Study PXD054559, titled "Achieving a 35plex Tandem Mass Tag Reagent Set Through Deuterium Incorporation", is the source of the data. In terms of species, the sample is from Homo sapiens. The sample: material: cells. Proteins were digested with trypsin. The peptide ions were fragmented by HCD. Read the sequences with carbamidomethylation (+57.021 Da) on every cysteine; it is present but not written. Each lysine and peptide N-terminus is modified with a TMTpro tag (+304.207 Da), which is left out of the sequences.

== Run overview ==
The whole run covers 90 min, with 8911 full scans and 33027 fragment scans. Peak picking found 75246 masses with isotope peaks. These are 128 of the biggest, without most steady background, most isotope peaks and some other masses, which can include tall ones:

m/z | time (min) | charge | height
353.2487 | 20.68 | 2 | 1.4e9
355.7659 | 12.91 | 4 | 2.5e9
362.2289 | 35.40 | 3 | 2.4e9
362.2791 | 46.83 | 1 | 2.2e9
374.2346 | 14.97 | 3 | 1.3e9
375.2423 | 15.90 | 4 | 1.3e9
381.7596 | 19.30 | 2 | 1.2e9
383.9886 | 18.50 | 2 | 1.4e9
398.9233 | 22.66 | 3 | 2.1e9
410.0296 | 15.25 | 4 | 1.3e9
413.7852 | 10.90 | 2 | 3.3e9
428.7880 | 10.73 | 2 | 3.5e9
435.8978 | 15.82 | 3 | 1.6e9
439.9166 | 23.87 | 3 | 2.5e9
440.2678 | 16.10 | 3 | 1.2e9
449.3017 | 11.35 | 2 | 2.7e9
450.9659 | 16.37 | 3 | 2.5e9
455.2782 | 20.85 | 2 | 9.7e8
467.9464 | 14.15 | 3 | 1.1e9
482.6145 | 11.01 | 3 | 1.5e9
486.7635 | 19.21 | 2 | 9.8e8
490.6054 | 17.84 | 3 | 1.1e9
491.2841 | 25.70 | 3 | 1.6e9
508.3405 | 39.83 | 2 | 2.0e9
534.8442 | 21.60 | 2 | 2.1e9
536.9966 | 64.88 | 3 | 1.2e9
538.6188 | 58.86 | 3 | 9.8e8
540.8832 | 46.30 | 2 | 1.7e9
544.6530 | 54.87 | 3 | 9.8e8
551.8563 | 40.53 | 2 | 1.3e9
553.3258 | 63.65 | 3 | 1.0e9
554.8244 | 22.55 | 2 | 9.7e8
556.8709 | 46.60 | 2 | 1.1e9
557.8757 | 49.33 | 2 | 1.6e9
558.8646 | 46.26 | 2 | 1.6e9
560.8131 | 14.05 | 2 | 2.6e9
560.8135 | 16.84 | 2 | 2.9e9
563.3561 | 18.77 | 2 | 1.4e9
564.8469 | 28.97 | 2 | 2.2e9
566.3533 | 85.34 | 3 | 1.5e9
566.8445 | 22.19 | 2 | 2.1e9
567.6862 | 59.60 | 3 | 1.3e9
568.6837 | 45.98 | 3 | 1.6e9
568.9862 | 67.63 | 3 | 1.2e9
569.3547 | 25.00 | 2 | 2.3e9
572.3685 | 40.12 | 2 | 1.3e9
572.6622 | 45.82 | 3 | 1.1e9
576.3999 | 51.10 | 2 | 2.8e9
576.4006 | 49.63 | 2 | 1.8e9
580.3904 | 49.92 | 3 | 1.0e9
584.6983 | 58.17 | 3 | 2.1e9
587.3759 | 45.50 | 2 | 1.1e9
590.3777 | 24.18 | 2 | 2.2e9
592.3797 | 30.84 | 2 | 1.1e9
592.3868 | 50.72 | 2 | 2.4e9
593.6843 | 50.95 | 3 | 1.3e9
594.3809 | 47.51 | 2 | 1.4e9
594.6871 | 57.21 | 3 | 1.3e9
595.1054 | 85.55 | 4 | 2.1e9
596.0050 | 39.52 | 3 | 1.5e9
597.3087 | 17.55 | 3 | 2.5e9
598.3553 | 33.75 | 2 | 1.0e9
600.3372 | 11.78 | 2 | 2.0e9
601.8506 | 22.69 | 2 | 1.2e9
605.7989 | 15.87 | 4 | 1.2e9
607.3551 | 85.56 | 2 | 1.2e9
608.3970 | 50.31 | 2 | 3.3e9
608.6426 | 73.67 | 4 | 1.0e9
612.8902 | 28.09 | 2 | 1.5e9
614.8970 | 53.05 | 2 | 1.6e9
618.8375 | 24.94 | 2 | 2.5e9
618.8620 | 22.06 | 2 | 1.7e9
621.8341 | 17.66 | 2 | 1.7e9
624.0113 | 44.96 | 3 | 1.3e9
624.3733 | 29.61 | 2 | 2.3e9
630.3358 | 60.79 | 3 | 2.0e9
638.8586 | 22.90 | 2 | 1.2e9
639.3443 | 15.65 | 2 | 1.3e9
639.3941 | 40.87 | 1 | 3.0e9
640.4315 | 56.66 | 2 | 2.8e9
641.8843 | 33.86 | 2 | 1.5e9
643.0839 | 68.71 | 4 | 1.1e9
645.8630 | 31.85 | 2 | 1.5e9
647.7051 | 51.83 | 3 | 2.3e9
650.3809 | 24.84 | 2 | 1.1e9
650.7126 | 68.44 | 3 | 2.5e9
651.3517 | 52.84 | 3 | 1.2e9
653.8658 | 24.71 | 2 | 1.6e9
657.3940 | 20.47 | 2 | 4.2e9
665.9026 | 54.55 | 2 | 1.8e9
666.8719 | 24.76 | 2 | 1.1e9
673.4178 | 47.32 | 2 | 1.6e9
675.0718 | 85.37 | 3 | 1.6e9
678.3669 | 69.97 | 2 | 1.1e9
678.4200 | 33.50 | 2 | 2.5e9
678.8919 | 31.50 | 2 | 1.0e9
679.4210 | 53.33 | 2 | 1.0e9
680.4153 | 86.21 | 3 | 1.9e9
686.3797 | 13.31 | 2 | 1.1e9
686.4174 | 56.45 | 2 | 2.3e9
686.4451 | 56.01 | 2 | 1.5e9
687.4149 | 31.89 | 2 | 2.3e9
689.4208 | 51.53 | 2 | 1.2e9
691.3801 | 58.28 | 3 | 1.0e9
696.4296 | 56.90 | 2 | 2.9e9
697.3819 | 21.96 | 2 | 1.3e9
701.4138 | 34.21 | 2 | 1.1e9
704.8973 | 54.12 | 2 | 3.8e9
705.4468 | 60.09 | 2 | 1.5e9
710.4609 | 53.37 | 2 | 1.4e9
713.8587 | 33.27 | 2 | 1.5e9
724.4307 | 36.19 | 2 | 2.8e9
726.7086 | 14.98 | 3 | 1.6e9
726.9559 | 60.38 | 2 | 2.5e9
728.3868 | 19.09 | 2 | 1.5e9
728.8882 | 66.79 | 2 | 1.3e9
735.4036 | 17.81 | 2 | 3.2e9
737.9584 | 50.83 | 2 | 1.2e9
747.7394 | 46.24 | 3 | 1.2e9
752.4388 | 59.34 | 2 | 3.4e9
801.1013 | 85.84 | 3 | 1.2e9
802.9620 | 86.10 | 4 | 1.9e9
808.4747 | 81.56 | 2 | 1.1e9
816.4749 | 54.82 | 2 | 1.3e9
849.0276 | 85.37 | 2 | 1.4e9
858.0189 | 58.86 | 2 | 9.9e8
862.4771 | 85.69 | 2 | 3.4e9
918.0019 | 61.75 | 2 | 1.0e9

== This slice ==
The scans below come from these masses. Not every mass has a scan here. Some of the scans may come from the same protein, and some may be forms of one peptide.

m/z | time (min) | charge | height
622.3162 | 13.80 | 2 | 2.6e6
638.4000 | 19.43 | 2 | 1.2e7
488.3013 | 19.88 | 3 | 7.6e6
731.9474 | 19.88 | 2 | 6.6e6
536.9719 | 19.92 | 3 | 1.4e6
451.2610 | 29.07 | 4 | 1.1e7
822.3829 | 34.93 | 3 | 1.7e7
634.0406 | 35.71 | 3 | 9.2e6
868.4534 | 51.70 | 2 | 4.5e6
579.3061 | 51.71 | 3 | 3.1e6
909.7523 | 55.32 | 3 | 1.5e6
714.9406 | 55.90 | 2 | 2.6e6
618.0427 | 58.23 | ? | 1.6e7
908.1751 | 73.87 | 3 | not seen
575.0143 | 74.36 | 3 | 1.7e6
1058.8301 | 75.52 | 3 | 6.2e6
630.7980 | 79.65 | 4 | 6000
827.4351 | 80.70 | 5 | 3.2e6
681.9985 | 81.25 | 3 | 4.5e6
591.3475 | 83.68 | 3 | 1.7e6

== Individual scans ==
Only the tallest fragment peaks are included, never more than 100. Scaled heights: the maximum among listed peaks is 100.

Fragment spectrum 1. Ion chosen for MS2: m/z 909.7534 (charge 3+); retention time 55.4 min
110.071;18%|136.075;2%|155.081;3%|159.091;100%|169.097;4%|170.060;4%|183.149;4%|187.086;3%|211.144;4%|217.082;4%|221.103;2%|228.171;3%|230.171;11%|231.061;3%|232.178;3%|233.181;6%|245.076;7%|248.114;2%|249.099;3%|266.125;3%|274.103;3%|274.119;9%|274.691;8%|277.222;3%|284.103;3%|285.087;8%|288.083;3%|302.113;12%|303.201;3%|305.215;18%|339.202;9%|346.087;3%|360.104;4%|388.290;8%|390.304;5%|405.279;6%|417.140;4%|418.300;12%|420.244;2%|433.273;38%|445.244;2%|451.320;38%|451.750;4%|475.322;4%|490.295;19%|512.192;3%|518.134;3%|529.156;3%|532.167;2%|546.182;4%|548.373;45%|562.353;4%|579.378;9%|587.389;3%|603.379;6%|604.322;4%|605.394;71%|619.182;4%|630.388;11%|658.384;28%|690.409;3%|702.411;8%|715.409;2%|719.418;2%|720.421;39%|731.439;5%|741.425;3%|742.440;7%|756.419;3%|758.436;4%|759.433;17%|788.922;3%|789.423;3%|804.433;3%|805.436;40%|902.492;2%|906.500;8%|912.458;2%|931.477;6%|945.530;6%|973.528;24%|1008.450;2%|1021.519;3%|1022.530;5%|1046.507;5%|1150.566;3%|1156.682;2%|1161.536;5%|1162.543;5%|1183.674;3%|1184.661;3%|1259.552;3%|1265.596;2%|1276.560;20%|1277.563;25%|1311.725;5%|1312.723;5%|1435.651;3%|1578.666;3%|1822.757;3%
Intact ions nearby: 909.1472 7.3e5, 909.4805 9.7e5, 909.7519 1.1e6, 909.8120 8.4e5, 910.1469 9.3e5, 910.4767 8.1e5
Proposed peptides:
  QGPATGDDDDWDEDWDGPK (99%)
Protein: Sorting nexin-9 (SNX9, Q9Y5X1)
Peak assignments:
451.320,y1
548.373,y2
274.691,y2^2+
605.394,y3
303.201,y3^2+
720.421,y4
906.500,y5
1021.519,y6
1150.566,y7
1265.596,y8
433.273,b1
490.295,b2
658.384,b4
759.433,b5
931.477,b7
1046.507,b8
1161.536,b9
1276.560,b10
702.411,y4-H2O
445.244,y5-NH3^2+
741.425,b5-H2O
405.279,a1
630.388,a4
731.439,a5
155.081,int. GP
169.097,int. PA
217.082,int. DE-CO
231.061,int. DD
245.076,int. DE
274.103,int. TGD
274.119,int. DW-CO
288.083,int. GDD
302.113,int. DW
346.087,int. DDD
360.104,int. DED
417.140,int. DDW
532.167,int. DDDW
546.182,int. DWDE
159.091,imm W
305.215,cleaved tag
1162.543,b9 isotope
1277.563,b10 isotope

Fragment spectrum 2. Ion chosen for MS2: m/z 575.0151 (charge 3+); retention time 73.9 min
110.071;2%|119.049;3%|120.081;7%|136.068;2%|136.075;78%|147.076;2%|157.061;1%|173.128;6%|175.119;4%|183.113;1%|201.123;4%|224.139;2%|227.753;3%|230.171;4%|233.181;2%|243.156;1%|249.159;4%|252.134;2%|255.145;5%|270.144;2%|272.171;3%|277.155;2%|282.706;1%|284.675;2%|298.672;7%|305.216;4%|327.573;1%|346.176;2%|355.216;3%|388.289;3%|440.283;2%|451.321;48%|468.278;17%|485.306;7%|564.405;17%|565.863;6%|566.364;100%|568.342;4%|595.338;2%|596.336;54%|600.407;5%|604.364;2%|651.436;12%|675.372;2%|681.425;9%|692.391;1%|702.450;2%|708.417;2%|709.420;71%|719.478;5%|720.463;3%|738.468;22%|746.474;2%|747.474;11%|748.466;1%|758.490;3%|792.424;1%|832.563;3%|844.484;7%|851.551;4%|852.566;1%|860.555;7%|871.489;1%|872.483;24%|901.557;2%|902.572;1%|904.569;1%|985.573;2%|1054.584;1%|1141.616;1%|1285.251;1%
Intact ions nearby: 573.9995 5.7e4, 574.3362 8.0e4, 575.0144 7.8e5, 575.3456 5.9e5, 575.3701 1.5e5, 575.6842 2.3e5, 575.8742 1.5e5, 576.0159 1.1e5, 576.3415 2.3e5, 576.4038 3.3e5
Proposed peptides:
  YQLYLSSLK (99%)
Protein: BLOC-2 complex member HPS3 (HPS3, Q969F9)
Peak assignments:
451.321,y1
564.405,y2
282.706,y2^2+
651.436,y3
738.468,y4
851.551,y5
468.278,b1
596.336,b2
709.420,b3
872.483,b4
985.573,b5
720.463,y4-H2O
692.391,b3-NH3
1054.584,b6-H2O
1141.616,b7-H2O
440.283,a1
568.342,a2
681.425,a3
844.484,a4
173.128,int. LS-CO
183.113,int. LS-H2O
201.123,int. LS
249.159,int. LY-CO
277.155,int. LY
136.075,imm Y
305.216,cleaved tag

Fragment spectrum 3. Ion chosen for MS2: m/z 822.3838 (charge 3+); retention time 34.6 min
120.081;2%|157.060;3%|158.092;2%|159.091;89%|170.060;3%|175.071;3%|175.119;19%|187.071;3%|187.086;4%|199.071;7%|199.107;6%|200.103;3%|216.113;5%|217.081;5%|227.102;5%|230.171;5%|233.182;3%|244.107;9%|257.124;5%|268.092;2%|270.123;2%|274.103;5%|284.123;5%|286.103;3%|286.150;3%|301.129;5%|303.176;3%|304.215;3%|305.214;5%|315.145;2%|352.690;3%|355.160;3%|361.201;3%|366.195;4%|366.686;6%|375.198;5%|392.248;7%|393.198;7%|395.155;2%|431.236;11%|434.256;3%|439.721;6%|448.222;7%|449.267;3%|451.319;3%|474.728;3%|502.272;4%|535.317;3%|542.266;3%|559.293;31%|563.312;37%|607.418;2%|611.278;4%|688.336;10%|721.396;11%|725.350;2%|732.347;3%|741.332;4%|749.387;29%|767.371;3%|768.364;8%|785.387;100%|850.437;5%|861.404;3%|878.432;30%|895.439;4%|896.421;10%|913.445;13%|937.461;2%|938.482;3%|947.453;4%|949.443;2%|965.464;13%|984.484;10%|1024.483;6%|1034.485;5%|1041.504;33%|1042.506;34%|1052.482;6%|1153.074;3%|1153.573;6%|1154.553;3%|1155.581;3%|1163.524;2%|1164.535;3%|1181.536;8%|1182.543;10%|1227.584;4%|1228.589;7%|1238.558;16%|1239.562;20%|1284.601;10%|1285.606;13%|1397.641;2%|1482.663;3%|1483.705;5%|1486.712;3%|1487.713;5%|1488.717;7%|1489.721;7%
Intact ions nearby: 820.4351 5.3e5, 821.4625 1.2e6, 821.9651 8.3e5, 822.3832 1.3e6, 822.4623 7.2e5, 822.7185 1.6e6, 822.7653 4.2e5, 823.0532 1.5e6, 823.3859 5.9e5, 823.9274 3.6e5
Proposed peptides:
  SGNWESSEGWGAQPEGAGAQR (99%)
Protein: Sorting nexin-9 (SNX9, Q9Y5X1)
Peak assignments:
175.119,y1
303.176,y2
431.236,y4
502.272,y5
559.293,y6
688.336,y7
785.387,y8
393.198,y8^2+
913.445,y9
984.484,y10
1041.504,y11
1227.584,y12
1284.601,y13
392.248,b1
449.267,b2
563.312,b3
749.387,b4
878.432,b5
965.464,b6
1181.536,b8
1238.558,b9
158.092,y1-NH3
286.150,y2-NH3
542.266,y6-NH3
767.371,y8-H2O
768.364,y8-NH3
895.439,y9-H2O
896.421,y9-NH3
448.222,y9-H2O^2+
1024.483,y11-NH3
1482.663,y15-H2O
861.404,b5-NH3
947.453,b6-H2O
1034.485,b7-H2O
1163.524,b8-H2O
535.317,a3
721.396,a4
850.437,a5
937.461,a6
157.060,int. SS-H2O
175.071,int. SS
187.071,int. EG
199.071,int. ES-H2O
199.107,int. PE-CO
200.103,int. AQ
216.113,int. GW-CO
217.081,int. ES
227.102,int. PE
244.107,int. GW
257.124,int. GAQ
274.103,int. SEG
284.123,int. PEG
301.129,int. NW
315.145,int. WGA
355.160,int. QPE
159.091,imm W
305.214,cleaved tag
1042.506,y11 isotope
1182.543,b8 isotope
1239.562,b9 isotope
1285.606,y13 isotope

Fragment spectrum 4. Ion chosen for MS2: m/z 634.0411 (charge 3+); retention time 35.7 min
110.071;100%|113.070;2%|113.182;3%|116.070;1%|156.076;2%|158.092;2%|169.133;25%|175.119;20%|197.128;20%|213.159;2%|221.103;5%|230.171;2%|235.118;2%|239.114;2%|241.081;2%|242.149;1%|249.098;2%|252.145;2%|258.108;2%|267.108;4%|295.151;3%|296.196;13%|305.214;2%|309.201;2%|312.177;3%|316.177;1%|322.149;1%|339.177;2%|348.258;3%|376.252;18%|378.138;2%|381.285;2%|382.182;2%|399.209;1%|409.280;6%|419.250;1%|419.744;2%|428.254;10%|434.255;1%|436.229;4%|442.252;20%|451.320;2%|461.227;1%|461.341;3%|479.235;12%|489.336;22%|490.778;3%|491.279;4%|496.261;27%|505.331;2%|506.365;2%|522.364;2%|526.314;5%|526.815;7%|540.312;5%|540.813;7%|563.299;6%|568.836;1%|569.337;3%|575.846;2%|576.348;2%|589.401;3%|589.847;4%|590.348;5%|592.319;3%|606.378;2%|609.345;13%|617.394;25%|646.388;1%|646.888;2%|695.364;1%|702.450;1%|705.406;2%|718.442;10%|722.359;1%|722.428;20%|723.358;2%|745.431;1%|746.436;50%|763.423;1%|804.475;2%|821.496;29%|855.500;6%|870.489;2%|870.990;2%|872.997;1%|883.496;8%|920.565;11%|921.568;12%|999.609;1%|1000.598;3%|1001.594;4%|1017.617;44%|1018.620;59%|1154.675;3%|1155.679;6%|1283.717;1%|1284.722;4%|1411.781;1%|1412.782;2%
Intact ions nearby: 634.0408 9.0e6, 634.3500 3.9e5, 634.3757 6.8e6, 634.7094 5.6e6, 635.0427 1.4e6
Proposed peptides:
  AIQEHPVVLLPSHR (99%)
Protein: Dihydroxyacetone phosphate acyltransferase (GNPAT, O15228)
Peak assignments:
175.119,y1
312.177,y2
399.209,y3
496.261,y4
609.345,y5
722.428,y6
821.496,y7
920.565,y8
1017.617,y9
1154.675,y10
1283.717,y11
1411.781,y12
376.252,b1
489.336,b2
617.394,b3
746.436,b4
883.496,b5
442.252,b5^2+
490.778,b6^2+
540.312,b7^2+
589.847,b8^2+
646.388,b9^2+
158.092,y1-NH3
295.151,y2-NH3
382.182,y3-NH3
479.235,y4-NH3
592.319,y5-NH3
705.406,y6-NH3
804.475,y7-NH3
999.609,y9-H2O
1000.598,y9-NH3
568.836,y10-H2O^2+
348.258,a1
461.341,a2
589.401,a3
718.442,a4
855.500,a5
169.133,int. PV-CO
197.128,int. PV
213.159,int. VL
235.118,int. HP
239.114,int. EH-CO
242.149,int. IQ
249.098,int. EH-H2O
258.108,int. QE
267.108,int. EH
296.196,int. PVV
322.149,int. PSH
409.280,int. PVVL
522.364,int. PVVLL
110.071,imm H
305.214,cleaved tag
491.279,b6^2+ isotope
590.348,b8^2+ isotope
921.568,y8 isotope
1001.594,y9-NH3 isotope

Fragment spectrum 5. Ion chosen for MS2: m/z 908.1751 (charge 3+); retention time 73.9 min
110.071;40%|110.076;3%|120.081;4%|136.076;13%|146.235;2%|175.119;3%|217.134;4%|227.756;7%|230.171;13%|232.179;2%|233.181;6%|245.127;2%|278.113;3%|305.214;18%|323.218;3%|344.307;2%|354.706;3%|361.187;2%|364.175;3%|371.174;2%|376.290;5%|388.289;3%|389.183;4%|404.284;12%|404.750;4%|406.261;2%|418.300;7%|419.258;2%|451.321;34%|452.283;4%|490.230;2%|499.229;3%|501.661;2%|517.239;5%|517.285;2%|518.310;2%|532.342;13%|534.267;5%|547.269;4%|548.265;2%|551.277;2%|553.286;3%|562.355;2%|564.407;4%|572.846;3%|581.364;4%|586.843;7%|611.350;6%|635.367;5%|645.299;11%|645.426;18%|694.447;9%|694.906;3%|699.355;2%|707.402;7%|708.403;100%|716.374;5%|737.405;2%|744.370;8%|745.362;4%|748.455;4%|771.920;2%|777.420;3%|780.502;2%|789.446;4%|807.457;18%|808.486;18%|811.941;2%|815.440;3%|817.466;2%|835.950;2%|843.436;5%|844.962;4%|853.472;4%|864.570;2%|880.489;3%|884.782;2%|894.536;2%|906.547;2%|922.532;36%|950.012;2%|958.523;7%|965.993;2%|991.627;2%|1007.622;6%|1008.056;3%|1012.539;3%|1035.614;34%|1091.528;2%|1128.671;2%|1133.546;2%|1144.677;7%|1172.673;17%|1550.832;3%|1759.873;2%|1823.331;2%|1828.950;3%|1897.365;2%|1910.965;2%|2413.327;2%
Proposed peptides:
  VQLYNLHPFGSQQVVPCK (99%)
Protein: BLOC-2 complex member HPS3 (HPS3, Q969F9)
Peak assignments:
451.321,y1
611.350,y2
708.403,y3
354.706,y3^2+
906.547,y5
1550.832,y11
404.284,b1
532.342,b2
645.426,b3
808.486,b4
922.532,b5
1035.614,b6
1172.673,b7
586.843,b7^2+
635.367,b8^2+
737.405,b10^2+
844.962,b12^2+
958.523,b14^2+
1008.056,b15^2+
771.920,b11-H2O^2+
835.950,b12-H2O^2+
950.012,b14-NH3^2+
376.290,a1
894.536,a5
1007.622,a6
1144.677,a7
217.134,int. PF-CO
245.127,int. PF
278.113,int. YN
389.183,int. PFGS
517.239,int. PFGSQ
645.299,int. PFGSQQ
110.071,imm H
120.081,imm F
136.076,imm Y
305.214,cleaved tag

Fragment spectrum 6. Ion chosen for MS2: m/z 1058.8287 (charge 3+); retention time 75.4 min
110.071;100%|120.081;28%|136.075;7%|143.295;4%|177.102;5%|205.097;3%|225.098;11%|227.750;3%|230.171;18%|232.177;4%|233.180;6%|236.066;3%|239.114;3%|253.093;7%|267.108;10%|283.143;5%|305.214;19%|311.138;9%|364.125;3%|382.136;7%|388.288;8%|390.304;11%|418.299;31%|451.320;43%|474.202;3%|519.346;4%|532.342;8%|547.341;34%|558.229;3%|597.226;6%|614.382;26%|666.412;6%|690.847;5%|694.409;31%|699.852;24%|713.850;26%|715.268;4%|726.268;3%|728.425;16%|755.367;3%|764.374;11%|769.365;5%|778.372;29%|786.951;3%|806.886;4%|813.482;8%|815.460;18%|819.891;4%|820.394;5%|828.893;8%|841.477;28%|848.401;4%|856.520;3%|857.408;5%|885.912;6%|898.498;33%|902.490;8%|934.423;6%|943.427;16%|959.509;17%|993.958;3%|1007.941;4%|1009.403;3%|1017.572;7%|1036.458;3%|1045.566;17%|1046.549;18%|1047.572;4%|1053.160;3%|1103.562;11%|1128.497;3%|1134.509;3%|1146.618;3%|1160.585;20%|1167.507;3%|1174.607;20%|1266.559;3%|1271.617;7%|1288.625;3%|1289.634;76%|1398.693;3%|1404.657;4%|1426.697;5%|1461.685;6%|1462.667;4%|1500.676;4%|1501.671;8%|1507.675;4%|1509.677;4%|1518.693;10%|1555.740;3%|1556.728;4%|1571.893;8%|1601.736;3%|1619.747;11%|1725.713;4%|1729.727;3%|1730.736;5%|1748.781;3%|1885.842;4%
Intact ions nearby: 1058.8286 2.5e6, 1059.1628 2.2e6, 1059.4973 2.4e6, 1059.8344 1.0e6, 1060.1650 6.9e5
Proposed peptides:
  LEFFGFEDHETGGDEGGSGSSNYK (99%)
Protein: Wings apart-like protein homolog (WAPL, Q7Z5K2)
Peak assignments:
451.320,y1
614.382,y2
728.425,y3
815.460,y4
902.490,y5
959.509,y6
1046.549,y7
1103.562,y8
1160.585,y9
1404.657,y11
1461.685,y12
1518.693,y13
1619.747,y14
1748.781,y15
1167.507,y20^2+
418.299,b1
547.341,b2
694.409,b3
841.477,b4
898.498,b5
1045.566,b6
1174.607,b7
1289.634,b8
1426.697,b9
713.850,b9^2+
1555.740,b10
778.372,b10^2+
828.893,b11^2+
857.408,b12^2+
885.912,b13^2+
1885.842,b14
943.427,b14^2+
1036.458,b16^2+
1500.676,y13-H2O
1501.671,y13-NH3
1601.736,y14-H2O
1271.617,b8-H2O
769.365,b10-H2O^2+
819.891,b11-H2O^2+
848.401,b12-H2O^2+
934.423,b14-H2O^2+
390.304,a1
519.346,a2
666.412,a3
813.482,a4
1017.572,a6
1146.618,a7
1398.693,a9
1053.160,prec-NH3^3+
177.102,int. FG-CO
205.097,int. FG
225.098,int. DH-CO
239.114,int. HE-CO
253.093,int. DH
267.108,int. HE
364.125,int. EDH-H2O
382.136,int. EDH
110.071,imm H
120.081,imm F
136.075,imm Y
305.214,cleaved tag
820.394,b11-H2O^2+ isotope

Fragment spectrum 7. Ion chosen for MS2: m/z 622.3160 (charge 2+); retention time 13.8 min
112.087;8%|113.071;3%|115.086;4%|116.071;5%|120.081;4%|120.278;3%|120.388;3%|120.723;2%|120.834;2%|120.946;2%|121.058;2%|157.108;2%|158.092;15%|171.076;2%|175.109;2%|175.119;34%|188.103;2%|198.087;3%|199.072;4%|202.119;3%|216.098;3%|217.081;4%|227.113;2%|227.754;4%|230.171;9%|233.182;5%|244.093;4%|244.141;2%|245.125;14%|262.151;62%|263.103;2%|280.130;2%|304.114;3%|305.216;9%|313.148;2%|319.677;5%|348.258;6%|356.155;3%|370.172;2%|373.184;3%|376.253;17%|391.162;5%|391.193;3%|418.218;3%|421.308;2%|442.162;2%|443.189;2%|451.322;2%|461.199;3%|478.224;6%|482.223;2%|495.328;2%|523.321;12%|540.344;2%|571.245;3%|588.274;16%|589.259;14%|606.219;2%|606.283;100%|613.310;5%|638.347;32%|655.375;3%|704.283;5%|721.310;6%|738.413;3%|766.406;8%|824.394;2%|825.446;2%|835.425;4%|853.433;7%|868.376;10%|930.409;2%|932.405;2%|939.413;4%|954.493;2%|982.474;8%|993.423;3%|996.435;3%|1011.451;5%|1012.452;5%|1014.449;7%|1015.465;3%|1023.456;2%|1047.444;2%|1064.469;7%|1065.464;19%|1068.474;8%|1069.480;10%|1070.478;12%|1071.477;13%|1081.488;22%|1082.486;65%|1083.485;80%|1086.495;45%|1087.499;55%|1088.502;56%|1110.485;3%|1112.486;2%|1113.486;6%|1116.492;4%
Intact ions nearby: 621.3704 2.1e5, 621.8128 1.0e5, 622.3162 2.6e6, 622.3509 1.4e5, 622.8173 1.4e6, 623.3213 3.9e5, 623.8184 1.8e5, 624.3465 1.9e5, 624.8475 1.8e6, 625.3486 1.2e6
Proposed peptides:
  AFDQSESR (99%)
Protein: Pleiotropic regulator 1 (PLRG1, O43660)
Peak assignments:
175.119,y1
262.151,y2
391.193,y3
478.224,y4
606.283,y5
721.310,y6
868.376,y7
376.253,b1
523.321,b2
638.347,b3
766.406,b4
853.433,b5
982.474,b6
157.108,y1-H2O
158.092,y1-NH3
244.141,y2-H2O
245.125,y2-NH3
373.184,y3-H2O
461.199,y4-NH3
588.274,y5-H2O
589.259,y5-NH3
704.283,y6-NH3
835.425,b5-H2O
348.258,a1
495.328,a2
738.413,a4
825.446,a5
613.310,prec-H2O^2+
188.103,int. QS-CO
198.087,int. QS-H2O
199.072,int. SE-H2O
216.098,int. QS
217.081,int. SE
244.093,int. DQ
263.103,int. FD
304.114,int. SES
391.162,int. FDQ
112.087,imm R-NH3
120.081,imm F
305.216,cleaved tag

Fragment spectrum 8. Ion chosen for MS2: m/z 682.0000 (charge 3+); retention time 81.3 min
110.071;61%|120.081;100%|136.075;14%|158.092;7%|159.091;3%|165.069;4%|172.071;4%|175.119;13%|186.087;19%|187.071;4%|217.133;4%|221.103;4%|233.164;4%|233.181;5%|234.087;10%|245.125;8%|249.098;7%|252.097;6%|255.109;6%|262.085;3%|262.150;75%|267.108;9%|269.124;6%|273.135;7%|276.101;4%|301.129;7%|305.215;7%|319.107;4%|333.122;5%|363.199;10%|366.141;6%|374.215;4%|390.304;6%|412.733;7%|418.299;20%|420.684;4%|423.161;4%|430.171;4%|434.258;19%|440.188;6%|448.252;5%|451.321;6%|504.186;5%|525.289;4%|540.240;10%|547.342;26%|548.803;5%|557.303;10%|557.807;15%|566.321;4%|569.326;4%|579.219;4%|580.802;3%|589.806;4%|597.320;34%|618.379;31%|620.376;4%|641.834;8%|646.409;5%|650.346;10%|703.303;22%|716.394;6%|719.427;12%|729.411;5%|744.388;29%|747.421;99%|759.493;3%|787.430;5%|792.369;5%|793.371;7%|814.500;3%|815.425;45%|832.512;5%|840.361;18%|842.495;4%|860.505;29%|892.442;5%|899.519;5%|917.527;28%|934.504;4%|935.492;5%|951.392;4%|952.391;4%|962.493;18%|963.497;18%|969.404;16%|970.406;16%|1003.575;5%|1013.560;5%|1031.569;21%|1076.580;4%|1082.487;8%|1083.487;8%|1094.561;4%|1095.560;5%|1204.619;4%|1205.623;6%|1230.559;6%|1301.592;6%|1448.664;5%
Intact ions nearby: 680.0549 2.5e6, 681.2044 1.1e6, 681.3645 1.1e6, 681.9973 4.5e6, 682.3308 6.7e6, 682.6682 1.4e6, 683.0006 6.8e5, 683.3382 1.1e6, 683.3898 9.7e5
Proposed peptides:
  EYFAFIEHYYDSR (99%)
Protein: TBC1 domain family member 22A (TBC1D22A, Q8WUA7)
Peak assignments:
175.119,y1
262.150,y2
540.240,y4
703.303,y5
840.361,y6
420.684,y6^2+
969.404,y7
1082.487,y8
434.258,b1
597.320,b2
744.388,b3
815.425,b4
962.493,b5
1204.619,b7
158.092,y1-NH3
245.125,y2-NH3
951.392,y7-H2O
569.326,a2
716.394,a3
787.430,a4
934.504,a5
249.098,int. EH-H2O
267.108,int. EH
273.135,int. HY-CO
301.129,int. HY
430.171,int. EHY
579.219,int. HYYD
110.071,imm H
120.081,imm F
136.075,imm Y
305.215,cleaved tag
952.391,y7-H2O isotope
963.497,b5 isotope
970.406,y7 isotope
1083.487,y8 isotope

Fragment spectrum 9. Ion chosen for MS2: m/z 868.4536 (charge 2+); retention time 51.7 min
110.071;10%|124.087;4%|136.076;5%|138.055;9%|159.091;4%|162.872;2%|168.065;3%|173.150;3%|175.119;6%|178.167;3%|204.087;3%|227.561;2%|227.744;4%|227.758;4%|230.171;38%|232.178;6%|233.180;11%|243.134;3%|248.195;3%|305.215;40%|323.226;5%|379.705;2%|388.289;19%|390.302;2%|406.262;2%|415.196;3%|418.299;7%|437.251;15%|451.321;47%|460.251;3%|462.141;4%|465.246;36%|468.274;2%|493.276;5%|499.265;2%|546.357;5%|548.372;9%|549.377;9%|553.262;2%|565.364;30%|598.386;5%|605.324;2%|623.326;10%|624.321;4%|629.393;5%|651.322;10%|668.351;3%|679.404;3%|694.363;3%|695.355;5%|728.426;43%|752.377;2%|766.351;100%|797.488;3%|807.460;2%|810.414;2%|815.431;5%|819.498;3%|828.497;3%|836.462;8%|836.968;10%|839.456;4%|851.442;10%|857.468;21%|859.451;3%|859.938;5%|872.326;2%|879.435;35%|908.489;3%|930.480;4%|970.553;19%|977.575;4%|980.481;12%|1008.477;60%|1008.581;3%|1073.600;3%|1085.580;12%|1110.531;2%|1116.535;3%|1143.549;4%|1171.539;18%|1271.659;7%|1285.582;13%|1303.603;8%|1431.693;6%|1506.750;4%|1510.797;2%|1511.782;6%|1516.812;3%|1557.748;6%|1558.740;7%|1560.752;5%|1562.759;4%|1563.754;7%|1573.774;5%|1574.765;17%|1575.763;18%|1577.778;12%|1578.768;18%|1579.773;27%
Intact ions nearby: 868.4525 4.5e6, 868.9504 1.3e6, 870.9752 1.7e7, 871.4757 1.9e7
Proposed peptides:
  CWDLEYNK (99%)
Protein: Pleiotropic regulator 1 (PLRG1, O43660)
Peak assignments:
451.321,y1
565.364,y2
728.426,y3
857.468,y4
970.553,y5
1085.580,y6
1271.659,y7
465.246,b1
651.322,b2
766.351,b3
879.435,b4
1008.477,b5
1171.539,b6
1285.582,b7
839.456,y4-H2O
437.251,a1
623.326,a2
851.442,a4
980.481,a5
1143.549,a6
859.451,prec-H2O^2+
859.938,prec-NH3^2+
243.134,int. LE
415.196,int. WDL
136.076,imm Y
159.091,imm W
305.215,cleaved tag

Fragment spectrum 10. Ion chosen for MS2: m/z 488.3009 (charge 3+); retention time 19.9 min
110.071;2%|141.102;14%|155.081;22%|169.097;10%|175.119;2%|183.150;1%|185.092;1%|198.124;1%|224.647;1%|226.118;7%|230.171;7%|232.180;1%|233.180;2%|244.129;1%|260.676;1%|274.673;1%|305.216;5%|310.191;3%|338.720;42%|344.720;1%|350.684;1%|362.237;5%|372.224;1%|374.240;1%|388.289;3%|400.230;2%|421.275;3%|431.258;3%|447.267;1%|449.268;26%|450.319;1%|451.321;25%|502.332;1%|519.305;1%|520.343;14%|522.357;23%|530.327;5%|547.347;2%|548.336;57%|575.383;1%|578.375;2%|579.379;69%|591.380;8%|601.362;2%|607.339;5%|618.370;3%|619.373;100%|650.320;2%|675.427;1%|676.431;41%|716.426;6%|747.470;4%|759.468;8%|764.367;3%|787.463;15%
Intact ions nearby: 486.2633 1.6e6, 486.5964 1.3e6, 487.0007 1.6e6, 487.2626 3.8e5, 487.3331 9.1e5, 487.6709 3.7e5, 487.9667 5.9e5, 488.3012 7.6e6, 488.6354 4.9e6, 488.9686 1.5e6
Proposed peptides:
  GSVAPAPGAK (99%)
Protein: Xyloside xylosyltransferase 1 (XXYLT1, Q8NBI6)
Peak assignments:
451.321,y1
522.357,y2
579.379,y3
676.431,y4
338.720,y4^2+
747.470,y5
374.240,y5^2+
362.237,b1
449.268,b2
548.336,b3
619.373,b4
716.426,b5
787.463,b6
431.258,b2-H2O
530.327,b3-H2O
601.362,b4-H2O
421.275,a2
520.343,a3
591.380,a4
759.468,a6
141.102,int. AP-CO
155.081,int. PG
169.097,int. AP
226.118,int. APG
305.216,cleaved tag

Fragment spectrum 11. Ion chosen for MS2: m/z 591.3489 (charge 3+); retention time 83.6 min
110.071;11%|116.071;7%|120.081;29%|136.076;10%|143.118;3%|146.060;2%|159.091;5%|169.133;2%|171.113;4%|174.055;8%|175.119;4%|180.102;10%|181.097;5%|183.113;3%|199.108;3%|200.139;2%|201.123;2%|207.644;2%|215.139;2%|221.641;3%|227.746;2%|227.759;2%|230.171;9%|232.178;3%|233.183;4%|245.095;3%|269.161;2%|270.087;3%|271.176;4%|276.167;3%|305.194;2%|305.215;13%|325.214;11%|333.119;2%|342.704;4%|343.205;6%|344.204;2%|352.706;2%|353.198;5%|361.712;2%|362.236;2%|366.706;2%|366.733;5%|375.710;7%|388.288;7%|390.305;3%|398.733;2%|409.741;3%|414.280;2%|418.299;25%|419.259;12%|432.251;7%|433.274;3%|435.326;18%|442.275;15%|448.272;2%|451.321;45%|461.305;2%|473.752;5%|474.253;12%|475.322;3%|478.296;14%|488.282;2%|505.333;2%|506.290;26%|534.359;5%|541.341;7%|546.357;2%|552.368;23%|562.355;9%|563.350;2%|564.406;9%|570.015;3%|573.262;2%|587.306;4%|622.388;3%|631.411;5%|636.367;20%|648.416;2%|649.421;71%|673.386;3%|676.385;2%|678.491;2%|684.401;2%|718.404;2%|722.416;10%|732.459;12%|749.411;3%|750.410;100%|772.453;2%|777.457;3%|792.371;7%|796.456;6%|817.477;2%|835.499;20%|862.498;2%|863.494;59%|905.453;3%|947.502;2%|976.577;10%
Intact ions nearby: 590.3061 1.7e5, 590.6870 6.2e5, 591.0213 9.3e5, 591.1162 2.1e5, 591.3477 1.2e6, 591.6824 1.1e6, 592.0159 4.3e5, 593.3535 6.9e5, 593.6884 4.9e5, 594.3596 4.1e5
Proposed peptides:
  LW[+31.9898]NLLM[+15.9949]PTK (90%)
Protein: ELMO domain-containing protein 2 (ELMOD2, Q8IZ81)
Peak assignments:
451.321,y1
552.368,y2
649.421,y3
325.214,y3^2+
796.456,y4
398.733,y4^2+
418.299,b1
636.367,b2
750.410,b3
863.494,b4
976.577,b5
534.359,y2-H2O
631.411,y3-H2O
732.459,y4-CH4SO
366.733,y4-CH4SO^2+
390.305,a1
722.416,a3
835.499,a4
570.015,prec-CH4SO^3+
171.113,int. PT-CO
181.097,int. PT-H2O
199.108,int. PT
245.095,int. M[+15.9949]P
333.119,int. W[+31.9898]N
159.091,imm W
305.215,cleaved tag

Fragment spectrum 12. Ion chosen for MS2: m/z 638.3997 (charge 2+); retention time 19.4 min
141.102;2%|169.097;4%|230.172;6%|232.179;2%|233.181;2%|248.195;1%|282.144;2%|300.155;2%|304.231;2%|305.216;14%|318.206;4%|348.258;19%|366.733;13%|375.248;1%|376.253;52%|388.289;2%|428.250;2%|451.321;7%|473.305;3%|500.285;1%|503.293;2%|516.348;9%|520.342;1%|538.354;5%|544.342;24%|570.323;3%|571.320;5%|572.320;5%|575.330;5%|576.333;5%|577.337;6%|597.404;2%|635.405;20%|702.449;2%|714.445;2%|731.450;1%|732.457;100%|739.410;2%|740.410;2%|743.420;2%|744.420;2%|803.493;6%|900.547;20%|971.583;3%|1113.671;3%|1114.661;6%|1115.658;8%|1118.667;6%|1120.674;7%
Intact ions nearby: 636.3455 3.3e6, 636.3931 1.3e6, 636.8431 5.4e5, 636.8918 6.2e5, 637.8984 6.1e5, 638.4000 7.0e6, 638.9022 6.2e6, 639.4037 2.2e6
Proposed peptides:
  APAPPSK (99%)
Protein: Wings apart-like protein homolog (WAPL, Q7Z5K2)
Peak assignments:
451.321,y1
538.354,y2
635.405,y3
732.457,y4
366.733,y4^2+
803.493,y5
900.547,y6
376.253,b1
473.305,b2
544.342,b3
520.342,y2-H2O
714.445,y4-H2O
348.258,a1
516.348,a3
141.102,int. PA-CO
169.097,int. PA
282.144,int. PPS
305.216,cleaved tag

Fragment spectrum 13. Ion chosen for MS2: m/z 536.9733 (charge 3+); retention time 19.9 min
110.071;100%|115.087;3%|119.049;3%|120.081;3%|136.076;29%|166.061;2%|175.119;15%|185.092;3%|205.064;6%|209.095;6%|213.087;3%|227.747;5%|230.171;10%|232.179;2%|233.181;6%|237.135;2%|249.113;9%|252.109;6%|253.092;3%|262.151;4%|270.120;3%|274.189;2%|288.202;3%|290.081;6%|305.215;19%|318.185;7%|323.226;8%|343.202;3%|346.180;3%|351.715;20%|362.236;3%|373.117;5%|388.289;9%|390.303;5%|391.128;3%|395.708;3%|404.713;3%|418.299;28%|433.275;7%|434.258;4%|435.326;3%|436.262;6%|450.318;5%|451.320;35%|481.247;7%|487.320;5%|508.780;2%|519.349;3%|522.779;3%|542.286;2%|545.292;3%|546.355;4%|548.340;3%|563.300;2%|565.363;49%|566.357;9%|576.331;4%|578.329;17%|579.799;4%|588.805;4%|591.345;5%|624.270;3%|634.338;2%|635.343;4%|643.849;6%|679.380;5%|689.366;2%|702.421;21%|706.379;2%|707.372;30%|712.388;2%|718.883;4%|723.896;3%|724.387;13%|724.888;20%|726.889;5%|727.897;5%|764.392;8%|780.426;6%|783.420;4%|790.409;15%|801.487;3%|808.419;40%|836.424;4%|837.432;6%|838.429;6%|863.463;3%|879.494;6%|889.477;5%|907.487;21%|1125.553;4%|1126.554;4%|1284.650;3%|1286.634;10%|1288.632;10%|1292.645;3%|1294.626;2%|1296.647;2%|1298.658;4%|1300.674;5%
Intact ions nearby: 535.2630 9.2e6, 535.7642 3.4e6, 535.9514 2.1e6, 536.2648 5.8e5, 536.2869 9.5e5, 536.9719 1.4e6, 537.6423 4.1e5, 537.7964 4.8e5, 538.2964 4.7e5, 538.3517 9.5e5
Proposed peptides:
  LCETVHNK (99%)
Protein: Wings apart-like protein homolog (WAPL, Q7Z5K2)
Peak assignments:
451.320,y1
565.363,y2
702.421,y3
351.715,y3^2+
801.487,y4
418.299,b1
578.329,b2
707.372,b3
808.419,b4
907.487,b5
522.779,b6^2+
579.799,b7^2+
548.340,y2-NH3
343.202,y3-NH3^2+
689.366,b3-H2O
790.409,b4-H2O
889.477,b5-H2O
390.303,a1
679.380,a3
780.426,a4
879.494,a5
237.135,int. VH
252.109,int. HN
290.081,int. CE
373.117,int. CET-H2O
391.128,int. CET
110.071,imm H
305.215,cleaved tag

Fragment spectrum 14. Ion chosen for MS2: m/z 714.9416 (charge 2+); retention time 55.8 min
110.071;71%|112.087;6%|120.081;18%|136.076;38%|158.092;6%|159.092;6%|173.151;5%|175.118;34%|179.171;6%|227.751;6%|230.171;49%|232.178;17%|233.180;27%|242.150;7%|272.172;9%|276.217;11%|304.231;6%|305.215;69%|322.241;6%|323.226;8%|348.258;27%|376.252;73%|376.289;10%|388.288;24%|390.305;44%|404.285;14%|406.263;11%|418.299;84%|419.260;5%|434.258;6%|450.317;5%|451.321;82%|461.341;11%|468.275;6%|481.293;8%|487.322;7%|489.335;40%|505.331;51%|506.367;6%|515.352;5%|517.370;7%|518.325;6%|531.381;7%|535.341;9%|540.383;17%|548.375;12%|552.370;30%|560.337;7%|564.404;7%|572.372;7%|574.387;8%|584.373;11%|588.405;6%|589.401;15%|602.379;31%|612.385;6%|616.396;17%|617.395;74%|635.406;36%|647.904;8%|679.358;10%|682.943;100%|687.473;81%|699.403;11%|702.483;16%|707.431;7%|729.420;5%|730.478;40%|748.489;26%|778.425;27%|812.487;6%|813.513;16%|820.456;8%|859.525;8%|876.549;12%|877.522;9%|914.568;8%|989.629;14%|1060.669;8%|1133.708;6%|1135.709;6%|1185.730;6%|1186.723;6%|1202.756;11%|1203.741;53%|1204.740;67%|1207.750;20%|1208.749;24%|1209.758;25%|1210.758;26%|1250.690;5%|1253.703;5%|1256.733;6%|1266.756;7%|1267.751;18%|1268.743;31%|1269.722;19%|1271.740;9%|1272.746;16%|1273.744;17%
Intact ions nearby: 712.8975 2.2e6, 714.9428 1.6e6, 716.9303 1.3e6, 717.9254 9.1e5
Proposed peptides:
  ALQLM[+15.9949]TK (99%)
Protein: Probable tRNA(His) guanylyltransferase (THG1L, Q9NWX6)
Peak assignments:
451.321,y1
552.370,y2
699.403,y3
812.487,y4
376.252,b1
489.335,b2
617.395,b3
730.478,b4
877.522,b5
535.341,y2-NH3
635.406,y3-CH4SO
748.489,y4-CH4SO
876.549,y5-CH4SO
989.629,y6-CH4SO
813.513,b5-CH4SO
914.568,b6-CH4SO
348.258,a1
461.341,a2
589.401,a3
702.483,a4
682.943,prec-CH4SO^2+
305.215,cleaved tag

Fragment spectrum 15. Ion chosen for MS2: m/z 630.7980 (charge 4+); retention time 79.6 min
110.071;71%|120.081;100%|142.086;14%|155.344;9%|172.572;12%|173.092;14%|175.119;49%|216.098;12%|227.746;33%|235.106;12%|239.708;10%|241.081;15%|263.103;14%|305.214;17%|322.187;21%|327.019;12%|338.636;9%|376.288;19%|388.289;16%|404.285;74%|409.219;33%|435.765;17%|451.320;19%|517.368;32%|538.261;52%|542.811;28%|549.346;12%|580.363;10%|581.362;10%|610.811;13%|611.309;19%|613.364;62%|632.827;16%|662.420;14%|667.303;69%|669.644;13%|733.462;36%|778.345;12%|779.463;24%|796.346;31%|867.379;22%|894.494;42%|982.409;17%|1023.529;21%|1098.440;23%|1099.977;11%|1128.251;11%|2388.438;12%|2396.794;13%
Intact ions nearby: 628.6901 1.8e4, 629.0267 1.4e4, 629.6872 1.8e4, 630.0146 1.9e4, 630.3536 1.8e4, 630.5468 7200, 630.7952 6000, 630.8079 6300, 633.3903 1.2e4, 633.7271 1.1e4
Proposed peptides:
  VIDFDENTALDDAEEESFR isolated at M+1 (85%)
  VIDFDEN[+0.9840]TALDDAEEESFR (15%)
Protein: Reticulocalbin-2 (RCN2, Q14257)
Peak assignments (best match):
175.119,y1
322.187,y2
409.219,y3
538.261,y4
667.303,y5
796.346,y6
867.379,y7
982.409,y8
404.285,b1
517.368,b2
779.463,b4
894.494,b5
1023.529,b6
376.288,a1
173.092,int. TA
216.098,int. NT
235.106,int. SF
263.103,int. DF
120.081,imm F
305.214,cleaved tag

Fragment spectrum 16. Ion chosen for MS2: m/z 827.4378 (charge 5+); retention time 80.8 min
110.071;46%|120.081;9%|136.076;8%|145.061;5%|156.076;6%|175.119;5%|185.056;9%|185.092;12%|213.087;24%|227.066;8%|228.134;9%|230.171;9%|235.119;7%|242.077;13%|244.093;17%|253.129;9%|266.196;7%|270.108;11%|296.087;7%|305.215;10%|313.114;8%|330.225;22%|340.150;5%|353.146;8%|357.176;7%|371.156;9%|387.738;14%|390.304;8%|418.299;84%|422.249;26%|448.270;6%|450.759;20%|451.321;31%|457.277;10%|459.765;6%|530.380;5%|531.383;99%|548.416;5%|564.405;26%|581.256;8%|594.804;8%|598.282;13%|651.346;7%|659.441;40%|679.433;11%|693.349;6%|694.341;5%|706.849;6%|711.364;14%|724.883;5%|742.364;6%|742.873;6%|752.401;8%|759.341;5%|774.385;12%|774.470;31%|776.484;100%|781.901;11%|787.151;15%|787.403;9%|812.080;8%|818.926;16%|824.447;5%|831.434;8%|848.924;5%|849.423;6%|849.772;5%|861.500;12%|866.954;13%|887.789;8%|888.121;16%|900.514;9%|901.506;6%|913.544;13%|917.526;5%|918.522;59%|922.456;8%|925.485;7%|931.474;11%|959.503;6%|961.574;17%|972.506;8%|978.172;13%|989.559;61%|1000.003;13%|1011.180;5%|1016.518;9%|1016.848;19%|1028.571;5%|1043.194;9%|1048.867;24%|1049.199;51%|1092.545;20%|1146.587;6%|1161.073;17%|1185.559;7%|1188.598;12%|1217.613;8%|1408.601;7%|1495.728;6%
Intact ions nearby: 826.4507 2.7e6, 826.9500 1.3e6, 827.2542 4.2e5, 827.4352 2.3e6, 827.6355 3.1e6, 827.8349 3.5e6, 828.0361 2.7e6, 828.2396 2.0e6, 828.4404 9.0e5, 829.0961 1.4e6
Proposed peptides:
  LLQDSGAPDGTLNIIHGQHEAVNFICDHPDIK (90%)
Protein: Methylmalonate-semialdehyde/malonate-semialdehyde dehydrogenase [acylating], mitochondrial (ALDH6A1, Q02252)
Peak assignments:
451.321,y1
564.405,y2
679.433,y3
776.484,y4
913.544,y5
457.277,y5^2+
1028.571,y6
1188.598,y7
594.804,y7^2+
651.346,y8^2+
724.883,y9^2+
781.901,y10^2+
831.434,y11^2+
866.954,y12^2+
931.474,y13^2+
1000.003,y14^2+
1092.545,y16^2+
1161.073,y17^2+
774.385,y17^3+
1217.613,y18^2+
812.080,y18^3+
849.772,y19^3+
887.789,y20^3+
925.485,y21^3+
978.172,y23^3+
1016.518,y24^3+
1048.867,y25^3+
418.299,b1
531.383,b2
659.441,b3
774.470,b4
861.500,b5
918.522,b6
989.559,b7
448.270,y5-H2O^2+
900.514,b6-H2O
390.304,a1
145.061,int. SG
185.092,int. PD-CO
213.087,int. PD
228.134,int. LN
235.119,int. HP
244.093,int. QD
270.108,int. PDG
357.176,int. LQD
371.156,int. PDGT
598.282,int. PDGTLN
110.071,imm H
120.081,imm F
305.215,cleaved tag
888.121,y20^3+ isotope
1016.848,y24^3+ isotope
1049.199,y25^3+ isotope

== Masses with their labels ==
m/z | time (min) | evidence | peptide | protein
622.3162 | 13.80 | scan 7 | AFDQSESR | PLRG1
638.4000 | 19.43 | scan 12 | APAPPSK | WAPL
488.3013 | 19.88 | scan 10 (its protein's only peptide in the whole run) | GSVAPAPGAK | XXYLT1 (rests on one peptide)
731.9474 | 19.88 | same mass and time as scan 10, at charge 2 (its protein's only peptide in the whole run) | GSVAPAPGAK | XXYLT1 (rests on one peptide)
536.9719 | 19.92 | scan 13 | LCETVHNK | WAPL
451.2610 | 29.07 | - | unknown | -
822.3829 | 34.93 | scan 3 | SGNWESSEGWGAQPEGAGAQR | SNX9
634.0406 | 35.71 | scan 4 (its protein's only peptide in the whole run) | AIQEHPVVLLPSHR | GNPAT (rests on one peptide)
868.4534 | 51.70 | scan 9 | CWDLEYNK | PLRG1
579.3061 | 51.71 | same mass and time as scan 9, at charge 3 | CWDLEYNK | PLRG1
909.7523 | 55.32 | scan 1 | QGPATGDDDDWDEDWDGPK | SNX9
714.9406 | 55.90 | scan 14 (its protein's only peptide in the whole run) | ALQLM[+15.9949]TK | THG1L (rests on one peptide)
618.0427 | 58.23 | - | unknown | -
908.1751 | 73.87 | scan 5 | VQLYNLHPFGSQQVVPCK | HPS3
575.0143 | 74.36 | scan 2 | YQLYLSSLK | HPS3
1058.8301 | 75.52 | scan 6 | LEFFGFEDHETGGDEGGSGSSNYK | WAPL
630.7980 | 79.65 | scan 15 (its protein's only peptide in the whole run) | VIDFDENTALDDAEEESFR isolated at M+1 | RCN2 (rests on one peptide)
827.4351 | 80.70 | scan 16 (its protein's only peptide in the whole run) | LLQDSGAPDGTLNIIHGQHEAVNFICDHPDIK | ALDH6A1 (rests on one peptide)
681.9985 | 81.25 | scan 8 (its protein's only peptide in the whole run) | EYFAFIEHYYDSR | TBC1D22A (rests on one peptide)
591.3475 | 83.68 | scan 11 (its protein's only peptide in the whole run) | LW[+31.9898]NLLM[+15.9949]PTK | ELMOD2 (rests on one peptide)

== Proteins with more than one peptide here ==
- Scans 1 and 3: 2 peptides of Sorting nexin-9 (SNX9, Q9Y5X1). These scans cover residues 116-136 and 155-173 of its 595 residues.
- Scans 2 and 5: 2 peptides of BLOC-2 complex member HPS3 (HPS3, Q969F9). These scans cover residues 2-19 and 954-962 of its 1004 residues.
- Scans 6, 12 and 13: 3 peptides of Wings apart-like protein homolog (WAPL, Q7Z5K2). These scans cover residues 426-449, 598-604 and 775-782 of its 1190 residues.
- Scans 7 and 9: 2 peptides of Pleiotropic regulator 1 (PLRG1, O43660). These scans cover residues 272-279 and 469-476 of its 514 residues.